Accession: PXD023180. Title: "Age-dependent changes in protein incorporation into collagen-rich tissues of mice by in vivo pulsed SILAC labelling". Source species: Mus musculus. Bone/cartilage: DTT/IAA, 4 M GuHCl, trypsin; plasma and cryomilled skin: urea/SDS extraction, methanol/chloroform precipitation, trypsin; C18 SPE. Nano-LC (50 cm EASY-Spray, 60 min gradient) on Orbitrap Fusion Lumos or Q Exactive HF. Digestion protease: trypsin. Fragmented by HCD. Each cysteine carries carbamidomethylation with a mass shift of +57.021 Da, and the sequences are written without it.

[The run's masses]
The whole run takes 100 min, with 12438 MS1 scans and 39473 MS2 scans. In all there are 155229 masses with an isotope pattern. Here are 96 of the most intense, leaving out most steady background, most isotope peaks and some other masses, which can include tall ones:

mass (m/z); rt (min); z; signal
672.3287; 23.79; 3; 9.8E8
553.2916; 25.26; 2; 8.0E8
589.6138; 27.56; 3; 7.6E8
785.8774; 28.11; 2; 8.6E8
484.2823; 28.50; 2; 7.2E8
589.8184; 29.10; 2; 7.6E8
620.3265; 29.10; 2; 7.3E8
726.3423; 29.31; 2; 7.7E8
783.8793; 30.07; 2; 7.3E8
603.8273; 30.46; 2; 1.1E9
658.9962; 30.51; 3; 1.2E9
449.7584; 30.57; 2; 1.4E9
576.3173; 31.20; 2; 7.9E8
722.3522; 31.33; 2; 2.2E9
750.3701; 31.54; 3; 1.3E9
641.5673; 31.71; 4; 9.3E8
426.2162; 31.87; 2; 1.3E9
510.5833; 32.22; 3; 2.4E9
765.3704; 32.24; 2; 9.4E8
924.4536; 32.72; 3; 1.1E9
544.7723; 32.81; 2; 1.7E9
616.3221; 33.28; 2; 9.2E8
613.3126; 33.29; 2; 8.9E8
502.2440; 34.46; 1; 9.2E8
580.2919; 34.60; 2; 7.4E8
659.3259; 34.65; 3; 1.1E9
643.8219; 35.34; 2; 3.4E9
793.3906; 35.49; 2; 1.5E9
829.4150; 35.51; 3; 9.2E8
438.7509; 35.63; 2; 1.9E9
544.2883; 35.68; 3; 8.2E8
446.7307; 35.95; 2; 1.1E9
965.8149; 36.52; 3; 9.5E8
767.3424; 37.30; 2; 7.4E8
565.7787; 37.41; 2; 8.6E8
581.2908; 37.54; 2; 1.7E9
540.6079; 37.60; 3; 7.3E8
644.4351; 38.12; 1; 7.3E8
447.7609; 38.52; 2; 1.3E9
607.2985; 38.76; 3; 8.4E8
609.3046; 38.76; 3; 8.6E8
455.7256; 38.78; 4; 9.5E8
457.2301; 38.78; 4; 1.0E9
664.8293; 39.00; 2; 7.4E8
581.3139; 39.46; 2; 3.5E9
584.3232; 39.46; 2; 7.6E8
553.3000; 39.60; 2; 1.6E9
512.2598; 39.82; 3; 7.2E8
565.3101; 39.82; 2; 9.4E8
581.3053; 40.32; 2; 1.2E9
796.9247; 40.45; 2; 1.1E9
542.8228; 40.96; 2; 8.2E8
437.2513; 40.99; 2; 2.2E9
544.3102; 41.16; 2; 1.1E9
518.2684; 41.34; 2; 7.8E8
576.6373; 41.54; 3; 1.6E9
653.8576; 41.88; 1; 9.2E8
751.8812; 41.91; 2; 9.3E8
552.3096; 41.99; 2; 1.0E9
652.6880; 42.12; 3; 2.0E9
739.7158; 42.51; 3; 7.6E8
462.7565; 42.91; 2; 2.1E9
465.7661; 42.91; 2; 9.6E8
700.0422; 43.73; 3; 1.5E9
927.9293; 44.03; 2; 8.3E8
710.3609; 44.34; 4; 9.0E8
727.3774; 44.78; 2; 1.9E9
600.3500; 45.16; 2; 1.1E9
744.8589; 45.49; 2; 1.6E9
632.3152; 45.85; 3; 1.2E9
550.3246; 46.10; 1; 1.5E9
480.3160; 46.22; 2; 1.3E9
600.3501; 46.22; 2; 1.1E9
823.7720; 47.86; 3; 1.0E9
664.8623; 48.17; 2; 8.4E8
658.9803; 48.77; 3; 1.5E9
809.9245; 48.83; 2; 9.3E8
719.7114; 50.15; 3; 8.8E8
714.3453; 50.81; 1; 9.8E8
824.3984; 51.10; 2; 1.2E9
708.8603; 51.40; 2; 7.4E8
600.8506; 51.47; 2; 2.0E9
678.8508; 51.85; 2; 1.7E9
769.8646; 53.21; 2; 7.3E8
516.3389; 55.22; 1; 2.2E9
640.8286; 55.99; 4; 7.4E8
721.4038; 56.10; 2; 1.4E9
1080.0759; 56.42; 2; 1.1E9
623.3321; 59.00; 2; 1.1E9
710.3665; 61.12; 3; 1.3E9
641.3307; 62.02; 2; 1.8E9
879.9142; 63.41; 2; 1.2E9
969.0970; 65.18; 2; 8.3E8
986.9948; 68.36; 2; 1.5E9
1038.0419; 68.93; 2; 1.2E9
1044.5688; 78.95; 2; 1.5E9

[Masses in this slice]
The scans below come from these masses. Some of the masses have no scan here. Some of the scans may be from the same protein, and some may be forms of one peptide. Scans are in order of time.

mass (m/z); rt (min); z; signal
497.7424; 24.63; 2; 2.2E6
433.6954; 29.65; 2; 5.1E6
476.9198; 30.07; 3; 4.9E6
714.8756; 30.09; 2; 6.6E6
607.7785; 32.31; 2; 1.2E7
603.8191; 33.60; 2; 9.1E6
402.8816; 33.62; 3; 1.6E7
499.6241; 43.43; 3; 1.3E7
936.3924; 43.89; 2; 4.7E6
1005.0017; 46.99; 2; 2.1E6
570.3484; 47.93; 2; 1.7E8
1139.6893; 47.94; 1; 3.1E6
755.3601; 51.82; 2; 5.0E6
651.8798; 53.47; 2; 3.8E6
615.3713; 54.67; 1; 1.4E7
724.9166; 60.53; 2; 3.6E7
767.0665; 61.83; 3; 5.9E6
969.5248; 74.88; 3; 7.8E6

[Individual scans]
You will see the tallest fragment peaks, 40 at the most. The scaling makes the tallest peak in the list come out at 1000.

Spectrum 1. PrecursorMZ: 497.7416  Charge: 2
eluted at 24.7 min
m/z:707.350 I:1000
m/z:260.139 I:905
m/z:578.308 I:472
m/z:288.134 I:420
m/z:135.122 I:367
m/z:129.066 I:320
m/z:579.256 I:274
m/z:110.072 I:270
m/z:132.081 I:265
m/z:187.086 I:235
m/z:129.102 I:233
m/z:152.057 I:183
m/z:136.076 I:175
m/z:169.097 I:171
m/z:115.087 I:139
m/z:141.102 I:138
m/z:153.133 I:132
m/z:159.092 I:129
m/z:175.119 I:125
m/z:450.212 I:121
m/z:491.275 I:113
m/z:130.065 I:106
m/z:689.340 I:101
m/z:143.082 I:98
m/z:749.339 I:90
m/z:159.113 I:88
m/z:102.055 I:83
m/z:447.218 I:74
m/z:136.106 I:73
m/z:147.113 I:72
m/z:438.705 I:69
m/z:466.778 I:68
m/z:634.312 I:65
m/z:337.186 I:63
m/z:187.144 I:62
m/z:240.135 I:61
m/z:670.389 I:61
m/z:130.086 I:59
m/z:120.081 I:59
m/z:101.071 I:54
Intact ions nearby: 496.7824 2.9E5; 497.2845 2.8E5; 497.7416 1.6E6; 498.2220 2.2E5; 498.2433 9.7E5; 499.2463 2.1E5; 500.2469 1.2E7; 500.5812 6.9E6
Fragment ions: 147.113 = y1 +K; 491.275 = y4 +GMR; 578.308 = y5 +S; 707.350 = y6 +E; 447.218 = y7++ +W; 288.134 = b2 +TW; 129.102 = y1-H2O; 130.086 = y1-NH3; 689.340 = y6-H2O; 438.705 = y7-NH3++; 260.139 = a2; 102.055 = E immonium; 159.092 = W immonium
Proposed peptides:
1. TWESGMRK (confidence 99%)

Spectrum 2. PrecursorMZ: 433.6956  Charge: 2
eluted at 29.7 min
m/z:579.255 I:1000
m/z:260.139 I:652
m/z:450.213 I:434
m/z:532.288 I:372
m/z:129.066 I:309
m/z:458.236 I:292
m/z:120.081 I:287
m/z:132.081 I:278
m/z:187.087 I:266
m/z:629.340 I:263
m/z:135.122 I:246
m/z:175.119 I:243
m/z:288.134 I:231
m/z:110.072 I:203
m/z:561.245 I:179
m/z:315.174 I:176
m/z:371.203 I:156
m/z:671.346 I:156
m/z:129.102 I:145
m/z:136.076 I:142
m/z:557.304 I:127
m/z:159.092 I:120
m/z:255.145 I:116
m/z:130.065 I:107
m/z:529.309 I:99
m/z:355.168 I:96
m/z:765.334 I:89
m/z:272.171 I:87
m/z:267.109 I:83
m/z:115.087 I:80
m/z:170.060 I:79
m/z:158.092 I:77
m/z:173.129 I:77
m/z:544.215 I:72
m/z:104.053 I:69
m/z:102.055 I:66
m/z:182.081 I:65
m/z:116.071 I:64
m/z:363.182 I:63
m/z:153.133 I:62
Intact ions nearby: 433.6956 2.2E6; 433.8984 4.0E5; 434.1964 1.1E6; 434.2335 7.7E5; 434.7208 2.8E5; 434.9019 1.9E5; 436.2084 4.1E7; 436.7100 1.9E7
Compared with scan 1, the neutral mass is about 128.09 Da lighter. Recurring here: that scan's b2. Moved by the same mass: scan 1's y4 to 363.182 (y3 here), y5 to 450.213 (y4 here), y6 to 579.255 (y5 here).
Fragment ions: 175.119 = y1 +R; 363.182 = y3 +GM; 450.213 = y4 +S; 579.255 = y5 +E; 765.334 = y6 +W; 288.134 = b2 +TW; 158.092 = y1-NH3; 561.245 = y5-H2O; 260.139 = a2; 102.055 = E immonium; 104.053 = M immonium; 159.092 = W immonium
Proposed peptides:
1. TWESGMR (confidence 99%)

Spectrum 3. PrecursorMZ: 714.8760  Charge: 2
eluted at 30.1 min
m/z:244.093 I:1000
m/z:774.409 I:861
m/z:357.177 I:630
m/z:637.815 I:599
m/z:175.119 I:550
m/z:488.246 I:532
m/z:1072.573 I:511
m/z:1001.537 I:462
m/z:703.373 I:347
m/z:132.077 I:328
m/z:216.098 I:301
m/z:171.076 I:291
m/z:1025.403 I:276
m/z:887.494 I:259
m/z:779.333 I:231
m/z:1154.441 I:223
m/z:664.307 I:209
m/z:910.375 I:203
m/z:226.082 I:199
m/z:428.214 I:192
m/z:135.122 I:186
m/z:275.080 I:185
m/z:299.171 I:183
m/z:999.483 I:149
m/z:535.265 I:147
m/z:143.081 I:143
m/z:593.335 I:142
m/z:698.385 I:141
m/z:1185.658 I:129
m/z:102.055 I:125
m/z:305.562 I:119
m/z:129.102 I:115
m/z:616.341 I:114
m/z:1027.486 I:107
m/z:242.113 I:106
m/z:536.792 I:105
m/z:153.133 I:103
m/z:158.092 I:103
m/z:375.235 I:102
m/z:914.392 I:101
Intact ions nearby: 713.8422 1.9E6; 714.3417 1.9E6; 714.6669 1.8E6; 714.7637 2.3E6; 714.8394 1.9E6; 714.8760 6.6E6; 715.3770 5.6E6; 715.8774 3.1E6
Fragment ions: 175.119 = y1 +R; 488.246 = y4 +PSE; 616.341 = y5 +K; 703.373 = y6 +S; 774.409 = y7 +A; 887.494 = y8 +I; 1001.537 = y9 +N; 1072.573 = y10 +A; 536.792 = y10++; 1185.658 = y11 +L; 593.335 = y11++; 244.093 = b2 +NE; 357.177 = b3 +L; 428.214 = b4 +A; 158.092 = y1-NH3; 226.082 = b2-H2O; 216.098 = a2; 299.171 = int LAN; 102.055 = E immonium
Proposed peptides:
1. NELANIASKPSER (confidence 99%)

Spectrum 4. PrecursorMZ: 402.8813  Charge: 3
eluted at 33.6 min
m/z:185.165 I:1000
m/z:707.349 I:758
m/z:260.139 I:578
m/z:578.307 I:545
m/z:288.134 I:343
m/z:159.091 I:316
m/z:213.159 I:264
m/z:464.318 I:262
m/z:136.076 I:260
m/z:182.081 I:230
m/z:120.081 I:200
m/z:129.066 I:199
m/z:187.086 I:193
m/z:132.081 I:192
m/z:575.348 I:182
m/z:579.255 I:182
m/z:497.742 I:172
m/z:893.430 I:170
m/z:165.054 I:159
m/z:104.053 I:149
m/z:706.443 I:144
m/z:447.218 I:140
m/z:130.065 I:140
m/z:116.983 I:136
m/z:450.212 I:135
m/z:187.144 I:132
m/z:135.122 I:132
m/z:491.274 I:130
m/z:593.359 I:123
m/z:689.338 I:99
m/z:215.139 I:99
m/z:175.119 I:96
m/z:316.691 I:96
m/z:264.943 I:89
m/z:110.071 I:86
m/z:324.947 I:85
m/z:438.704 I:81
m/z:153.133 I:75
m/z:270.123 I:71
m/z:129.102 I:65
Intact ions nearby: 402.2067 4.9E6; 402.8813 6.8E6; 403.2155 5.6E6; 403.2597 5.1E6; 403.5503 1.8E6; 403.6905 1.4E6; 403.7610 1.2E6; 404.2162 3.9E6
Compared with scan 1, this peptide measures about 212.15 Da heavier. The peaks in common include scan 1's y4, y5, y6 and y7++.
Fragment ions: 491.274 = y4; 578.307 = y5 +S; 707.349 = y6 +E; 893.430 = y7 +W; 447.218 = y7++; 497.742 = y8++ +T; 213.159 = b2 +VL; 129.102 = y1-H2O; 689.338 = y6-H2O; 438.704 = y7-NH3++; 185.165 = a2; 187.144 = int LT-CO; 215.139 = int LT; 260.139 = int TW-CO; 270.123 = int TW-H2O; 288.134 = int TW; 104.053 = M immonium; 159.091 = W immonium
Proposed peptides:
1. VLTWESGMRK (confidence 99%)

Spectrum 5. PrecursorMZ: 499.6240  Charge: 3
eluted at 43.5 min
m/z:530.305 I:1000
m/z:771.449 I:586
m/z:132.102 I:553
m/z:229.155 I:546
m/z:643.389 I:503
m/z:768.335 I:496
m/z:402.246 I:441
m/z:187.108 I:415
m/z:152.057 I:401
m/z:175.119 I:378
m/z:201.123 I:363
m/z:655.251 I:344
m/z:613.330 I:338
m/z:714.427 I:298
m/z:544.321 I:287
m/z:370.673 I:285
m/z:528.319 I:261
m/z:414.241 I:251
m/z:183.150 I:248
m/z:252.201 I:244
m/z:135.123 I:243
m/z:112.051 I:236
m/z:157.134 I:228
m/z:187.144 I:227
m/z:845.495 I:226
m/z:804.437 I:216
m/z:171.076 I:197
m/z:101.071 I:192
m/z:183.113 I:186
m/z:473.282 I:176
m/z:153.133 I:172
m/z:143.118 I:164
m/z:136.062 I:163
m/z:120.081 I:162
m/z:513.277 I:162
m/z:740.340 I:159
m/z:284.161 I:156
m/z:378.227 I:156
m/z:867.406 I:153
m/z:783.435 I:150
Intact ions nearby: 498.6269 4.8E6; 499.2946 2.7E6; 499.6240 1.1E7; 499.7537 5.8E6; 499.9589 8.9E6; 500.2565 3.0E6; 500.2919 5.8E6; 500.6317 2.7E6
Fragment ions: 175.119 = y1 +R; 402.246 = y3 +NI; 530.305 = y4 +Q; 643.389 = y5 +L; 714.427 = y6 +A; 771.449 = y7 +G; 613.330 = b6; 783.435 = b8 +LG; 513.277 = y4-NH3; 171.076 = b3-NH3++; 101.071 = Q immonium
Proposed peptides:
1. NDKALALGALQNIR (confidence 99%)

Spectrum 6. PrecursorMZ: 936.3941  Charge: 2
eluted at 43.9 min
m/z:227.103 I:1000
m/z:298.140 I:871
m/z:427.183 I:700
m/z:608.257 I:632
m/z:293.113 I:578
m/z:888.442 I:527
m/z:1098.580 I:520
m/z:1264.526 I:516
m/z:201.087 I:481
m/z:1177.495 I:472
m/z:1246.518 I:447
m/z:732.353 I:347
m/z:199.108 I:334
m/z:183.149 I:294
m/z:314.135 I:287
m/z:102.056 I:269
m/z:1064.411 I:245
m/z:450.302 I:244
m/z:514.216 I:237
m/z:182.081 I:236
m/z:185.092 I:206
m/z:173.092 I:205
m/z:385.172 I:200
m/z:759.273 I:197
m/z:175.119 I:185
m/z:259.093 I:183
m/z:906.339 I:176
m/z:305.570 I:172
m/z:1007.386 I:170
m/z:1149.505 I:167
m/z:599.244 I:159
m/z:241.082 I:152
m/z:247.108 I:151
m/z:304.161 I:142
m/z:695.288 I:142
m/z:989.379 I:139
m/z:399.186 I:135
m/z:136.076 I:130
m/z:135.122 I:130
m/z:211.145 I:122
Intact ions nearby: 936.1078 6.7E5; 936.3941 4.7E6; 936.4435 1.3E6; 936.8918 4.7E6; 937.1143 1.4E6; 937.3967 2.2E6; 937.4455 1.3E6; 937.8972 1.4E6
Fragment ions: 182.081 = y1 +Y; 608.257 = y5; 695.288 = y6 +S; 599.244 = b6; 759.273 = b7 +C; 906.339 = b8 +F; 1007.386 = b9 +T; 1064.411 = b10 +G; 1177.495 = b11 +L; 1264.526 = b12 +S; 293.113 = y2-H2O; 989.379 = b9-H2O; 1246.518 = b12-H2O; 1149.505 = a11; 298.140 = int PEA; 314.135 = int SPE; 385.172 = int SPEA; 427.183 = int PEAE; 102.056 = E immonium; 136.076 = Y immonium
Proposed peptides:
1. GSETSHCFTGLSPEAEY (confidence 99%)

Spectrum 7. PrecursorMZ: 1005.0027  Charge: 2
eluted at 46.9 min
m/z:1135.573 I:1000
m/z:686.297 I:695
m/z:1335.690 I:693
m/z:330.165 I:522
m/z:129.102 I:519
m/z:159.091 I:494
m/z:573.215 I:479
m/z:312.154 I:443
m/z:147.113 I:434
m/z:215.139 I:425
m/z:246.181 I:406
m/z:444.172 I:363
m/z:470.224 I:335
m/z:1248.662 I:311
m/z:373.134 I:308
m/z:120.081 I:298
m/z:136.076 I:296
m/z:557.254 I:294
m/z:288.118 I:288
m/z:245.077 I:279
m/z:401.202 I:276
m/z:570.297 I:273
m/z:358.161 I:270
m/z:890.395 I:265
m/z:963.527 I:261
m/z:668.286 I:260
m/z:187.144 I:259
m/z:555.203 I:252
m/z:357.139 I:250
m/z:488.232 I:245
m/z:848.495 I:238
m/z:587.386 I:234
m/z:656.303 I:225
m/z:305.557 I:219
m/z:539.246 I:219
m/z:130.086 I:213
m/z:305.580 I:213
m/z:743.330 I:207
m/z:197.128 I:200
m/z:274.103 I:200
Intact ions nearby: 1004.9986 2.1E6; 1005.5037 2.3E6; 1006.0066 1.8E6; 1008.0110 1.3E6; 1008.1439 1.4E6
Fragment ions: 147.113 = y1 +K; 246.181 = y2 +V; 587.386 = y5 +NKV; 848.495 = y7 +NF; 963.527 = y8 +D; 1135.573 = y10 +GD; 1248.662 = y11 +I; 1335.690 = y12 +S; 215.139 = b2 +LT; 330.165 = b3 +D; 401.202 = b4 +A; 488.232 = b5 +S; 129.102 = y1-H2O; 130.086 = y1-NH3; 197.128 = b2-H2O; 312.154 = b3-H2O; 470.224 = b5-H2O; 656.303 = b6-H2O; 743.330 = b7-H2O; 187.144 = a2; 274.103 = int DAS; 288.118 = int TDA; 120.081 = F immonium; 159.091 = W immonium
Proposed peptides:
1. LTDASWSIGDDNFNKVVK (confidence 99%)

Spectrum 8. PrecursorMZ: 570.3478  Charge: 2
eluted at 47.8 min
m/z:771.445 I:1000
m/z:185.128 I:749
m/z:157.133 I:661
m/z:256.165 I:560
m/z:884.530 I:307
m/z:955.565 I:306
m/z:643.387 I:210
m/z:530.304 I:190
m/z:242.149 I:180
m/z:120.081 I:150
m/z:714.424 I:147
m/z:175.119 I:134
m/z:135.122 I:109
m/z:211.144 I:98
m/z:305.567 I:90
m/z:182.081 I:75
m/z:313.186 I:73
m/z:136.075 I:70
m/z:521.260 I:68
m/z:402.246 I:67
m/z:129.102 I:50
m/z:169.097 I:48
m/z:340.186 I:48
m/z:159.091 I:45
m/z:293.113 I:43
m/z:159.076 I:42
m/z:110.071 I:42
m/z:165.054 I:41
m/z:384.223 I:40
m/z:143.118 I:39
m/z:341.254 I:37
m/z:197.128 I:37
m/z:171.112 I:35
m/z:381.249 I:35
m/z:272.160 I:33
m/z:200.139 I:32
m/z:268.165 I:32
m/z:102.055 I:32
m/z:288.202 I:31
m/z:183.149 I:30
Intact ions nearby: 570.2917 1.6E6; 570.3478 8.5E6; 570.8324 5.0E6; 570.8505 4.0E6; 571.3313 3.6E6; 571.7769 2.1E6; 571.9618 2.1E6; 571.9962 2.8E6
Against scan 5, the neutral mass is about 357.17 Da lighter. Recurring here: that scan's y1, y3, y4, y5, y6 and y7. Shifted by that mass: that scan's b6 to 256.165 (b3 here).
Fragment ions: 175.119 = y1 +R; 288.202 = y2 +I; 402.246 = y3 +N; 530.304 = y4 +Q; 643.387 = y5 +L; 714.424 = y6 +A; 771.445 = y7 +G; 884.530 = y8 +L; 955.565 = y9 +A; 185.128 = b2 +AL; 256.165 = b3 +A; 157.133 = a2; 143.118 = int LG-CO; 171.112 = int LG; 242.149 = int LQ; 313.186 = int ALQ
Proposed peptides:
1. ALALGALQNIR (confidence 99%)

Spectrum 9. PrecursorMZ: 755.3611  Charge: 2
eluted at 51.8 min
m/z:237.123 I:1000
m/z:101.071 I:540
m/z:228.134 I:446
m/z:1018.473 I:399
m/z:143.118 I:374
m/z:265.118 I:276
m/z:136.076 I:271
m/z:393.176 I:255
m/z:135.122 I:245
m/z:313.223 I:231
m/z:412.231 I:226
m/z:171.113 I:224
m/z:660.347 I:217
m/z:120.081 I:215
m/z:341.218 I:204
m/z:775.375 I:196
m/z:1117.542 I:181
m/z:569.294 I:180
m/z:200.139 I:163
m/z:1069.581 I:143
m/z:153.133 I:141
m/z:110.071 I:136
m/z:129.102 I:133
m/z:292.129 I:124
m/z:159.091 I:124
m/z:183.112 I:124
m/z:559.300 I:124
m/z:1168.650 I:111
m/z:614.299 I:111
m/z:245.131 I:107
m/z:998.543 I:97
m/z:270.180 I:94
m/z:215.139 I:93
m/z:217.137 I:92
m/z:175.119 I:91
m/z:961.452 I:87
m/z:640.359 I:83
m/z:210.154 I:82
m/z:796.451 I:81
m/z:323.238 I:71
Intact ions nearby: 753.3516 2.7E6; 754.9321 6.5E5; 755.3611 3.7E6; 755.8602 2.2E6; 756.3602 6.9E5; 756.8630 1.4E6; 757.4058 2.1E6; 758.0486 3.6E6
Fragment ions: 153.133 = y1 +K(+6.02); 412.231 = y3 +CV; 559.300 = y4 +F; 660.347 = y5 +T; 775.375 = y6 +D; 961.452 = y7 +W; 1018.473 = y8 +G; 1117.542 = y9 +V; 265.118 = b2 +TY; 393.176 = b3 +Q; 135.122 = y1-H2O; 614.299 = y10-H2O++; 237.123 = a2; 200.139 = int QV-CO; 228.134 = int QV; 292.129 = int YQ; 101.071 = Q immonium; 120.081 = F immonium; 136.076 = Y immonium; 159.091 = W immonium
Proposed peptides:
1. TYQVGWDTFCVK(+6.02) (confidence 99%)

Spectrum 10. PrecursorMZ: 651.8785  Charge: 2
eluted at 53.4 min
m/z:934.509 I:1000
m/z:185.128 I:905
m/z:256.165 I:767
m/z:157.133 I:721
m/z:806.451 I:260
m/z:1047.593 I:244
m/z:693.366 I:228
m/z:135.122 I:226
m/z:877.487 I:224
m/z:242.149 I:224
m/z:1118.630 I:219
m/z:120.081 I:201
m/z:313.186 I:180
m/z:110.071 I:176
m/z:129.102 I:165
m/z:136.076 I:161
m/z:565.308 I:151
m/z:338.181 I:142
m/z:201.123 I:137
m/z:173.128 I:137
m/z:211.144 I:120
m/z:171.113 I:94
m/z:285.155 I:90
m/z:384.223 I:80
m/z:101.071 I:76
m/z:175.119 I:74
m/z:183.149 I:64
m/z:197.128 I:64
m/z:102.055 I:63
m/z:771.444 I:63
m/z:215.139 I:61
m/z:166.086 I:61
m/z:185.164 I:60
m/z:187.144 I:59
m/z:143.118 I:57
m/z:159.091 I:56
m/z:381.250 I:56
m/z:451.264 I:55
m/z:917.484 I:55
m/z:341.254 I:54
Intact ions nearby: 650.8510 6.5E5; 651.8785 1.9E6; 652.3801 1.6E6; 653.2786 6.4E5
Compared with scan 8, this peptide measures about 163.06 Da heavier. The peaks in common include that scan's b2 and b3. Shifted by that mass: that scan's y1 to 338.181 (y2 here), y2 to 451.264 (y3 here), y3 to 565.308 (y4 here), y4 to 693.366 (y5 here), y5 to 806.451 (y6 here).
Fragment ions: 338.181 = y2 +RY; 451.264 = y3 +I; 565.308 = y4 +N; 693.366 = y5 +Q; 806.451 = y6 +L; 877.487 = y7 +A; 934.509 = y8 +G; 1047.593 = y9 +L; 1118.630 = y10 +A; 185.128 = b2 +AL; 256.165 = b3 +A; 917.484 = y8-NH3; 157.133 = a2; 143.118 = int LG-CO; 171.113 = int LG; 242.149 = int LQ; 313.186 = int ALQ; 101.071 = Q immonium; 136.076 = Y immonium
Proposed peptides:
1. ALALGALQNIRY (confidence 99%)

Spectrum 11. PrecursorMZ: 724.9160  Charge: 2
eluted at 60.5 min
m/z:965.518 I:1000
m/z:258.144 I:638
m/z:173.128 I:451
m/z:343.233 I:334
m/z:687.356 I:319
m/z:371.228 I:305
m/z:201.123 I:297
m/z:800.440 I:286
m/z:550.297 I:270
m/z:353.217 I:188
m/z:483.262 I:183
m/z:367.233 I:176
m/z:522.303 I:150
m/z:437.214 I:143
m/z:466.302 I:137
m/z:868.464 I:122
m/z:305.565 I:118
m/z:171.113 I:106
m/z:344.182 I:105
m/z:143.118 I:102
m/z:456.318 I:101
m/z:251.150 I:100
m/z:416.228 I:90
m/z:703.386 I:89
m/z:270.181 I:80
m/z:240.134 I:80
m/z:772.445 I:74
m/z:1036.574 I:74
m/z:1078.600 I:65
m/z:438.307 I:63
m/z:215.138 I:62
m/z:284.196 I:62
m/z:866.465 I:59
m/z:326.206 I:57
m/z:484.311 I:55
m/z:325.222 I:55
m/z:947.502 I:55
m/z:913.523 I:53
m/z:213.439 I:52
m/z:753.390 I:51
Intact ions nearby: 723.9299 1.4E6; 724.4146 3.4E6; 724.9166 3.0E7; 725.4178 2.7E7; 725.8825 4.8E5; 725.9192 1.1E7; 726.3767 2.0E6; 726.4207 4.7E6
Fragment ions: 416.228 = y3 +HIF; 868.464 = y7; 965.518 = y8 +P; 483.262 = y8++; 1078.600 = y9 +L; 201.123 = b2 +TV; 258.144 = b3 +G; 371.228 = b4 +L; 484.311 = b5 +L; 240.134 = b3-H2O; 353.217 = b4-H2O; 466.302 = b5-H2O; 173.128 = a2; 343.233 = a4; 456.318 = a5; 143.118 = int GL-CO; 171.113 = int GL; 251.150 = int IH; 270.181 = int VGL; 284.196 = int GLL; 437.214 = int PPQN; 550.297 = int PPQNI; 687.356 = int PPQNIH; 703.386 = int PQNIHI
Proposed peptides:
1. TVGLLPPQNIHIF (confidence 99%)

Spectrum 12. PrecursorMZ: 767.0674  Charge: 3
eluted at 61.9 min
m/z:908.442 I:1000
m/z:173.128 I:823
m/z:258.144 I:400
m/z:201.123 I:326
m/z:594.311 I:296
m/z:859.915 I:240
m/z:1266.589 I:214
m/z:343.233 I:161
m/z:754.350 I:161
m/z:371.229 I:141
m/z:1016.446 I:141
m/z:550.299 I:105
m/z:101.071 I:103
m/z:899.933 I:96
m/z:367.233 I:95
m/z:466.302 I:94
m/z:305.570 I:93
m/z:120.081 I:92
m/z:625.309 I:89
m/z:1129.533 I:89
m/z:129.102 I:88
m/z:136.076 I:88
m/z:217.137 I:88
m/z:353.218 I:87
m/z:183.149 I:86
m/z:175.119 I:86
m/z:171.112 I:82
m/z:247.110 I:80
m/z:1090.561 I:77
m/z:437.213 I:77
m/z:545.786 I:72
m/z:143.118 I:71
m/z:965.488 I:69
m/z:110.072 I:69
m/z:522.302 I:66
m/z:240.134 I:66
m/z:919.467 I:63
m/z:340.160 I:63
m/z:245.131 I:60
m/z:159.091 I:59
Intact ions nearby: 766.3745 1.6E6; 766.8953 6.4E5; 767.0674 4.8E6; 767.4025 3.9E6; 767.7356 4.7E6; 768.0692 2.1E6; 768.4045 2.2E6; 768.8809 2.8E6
Against scan 11, this peptide measures about 850.36 Da heavier. The peaks in common include scan 11's b2, b3 and b4. Moved by the same mass, divided by the ion's charge: scan 11's y3 to 1266.589 (y9 here), y8++ to 908.442 (y14++ here).
Fragment ions: 175.119 = y1 +R; 625.309 = y4 +WYT; 754.350 = y5 +E; 1016.446 = y7 +FD; 1129.533 = y8 +I; 1266.589 = y9 +H; 859.915 = y13++; 908.442 = y14++ +P; 201.123 = b2 +TV; 258.144 = b3 +G; 371.229 = b4 +L; 899.933 = y14-NH3++; 1090.561 = y18-H2O++; 240.134 = b3-H2O; 353.218 = b4-H2O; 466.302 = b5-H2O; 173.128 = a2; 343.233 = a4; 143.118 = int GL-CO; 171.112 = int GL; 340.160 = int PQN; 437.213 = int PPQN; 550.299 = int PPQNI; 101.071 = Q immonium; 110.072 = H immonium; 120.081 = F immonium; 136.076 = Y immonium; 159.091 = W immonium
Proposed peptides:
1. TVGLLPPQNIHIFDEWYTR (confidence 99%)

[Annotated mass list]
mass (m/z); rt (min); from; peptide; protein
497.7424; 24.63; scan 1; TWESGMRK; Col12a1
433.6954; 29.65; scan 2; TWESGMR; Col12a1
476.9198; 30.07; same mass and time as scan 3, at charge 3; NELANIASKPSER; Col12a1
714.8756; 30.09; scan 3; NELANIASKPSER; Col12a1
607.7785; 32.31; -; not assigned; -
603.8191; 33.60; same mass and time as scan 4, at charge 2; VLTWESGMRK; Col12a1
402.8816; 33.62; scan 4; VLTWESGMRK; Col12a1
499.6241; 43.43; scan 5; NDKALALGALQNIR; Col12a1
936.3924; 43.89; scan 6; GSETSHCFTGLSPEAEY; Col12a1
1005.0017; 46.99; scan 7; LTDASWSIGDDNFNKVVK; Col12a1
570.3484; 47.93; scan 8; ALALGALQNIR; Col12a1
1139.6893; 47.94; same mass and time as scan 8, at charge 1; ALALGALQNIR; Col12a1
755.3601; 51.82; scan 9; TYQVGWDTFCVK(+6.02); Col12a1
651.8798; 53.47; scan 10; ALALGALQNIRY; Col12a1
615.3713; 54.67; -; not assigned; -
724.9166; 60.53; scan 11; TVGLLPPQNIHIF; Col12a1
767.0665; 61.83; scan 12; TVGLLPPQNIHIFDEWYTR; Col12a1
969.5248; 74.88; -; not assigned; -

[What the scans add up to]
- Scans 1, 2, 3, 4, 5, 6, 7, 8, 9, 10, 11 and 12: 12 peptides of Collagen alpha-1(XII) chain (Col12a1, Q60847). These scans cover residues 2115-2133, 2214-2225, 2254-2270, 2329-2346, 2384-2398, 2416-2425 and 2468-2480 of its 3120 residues.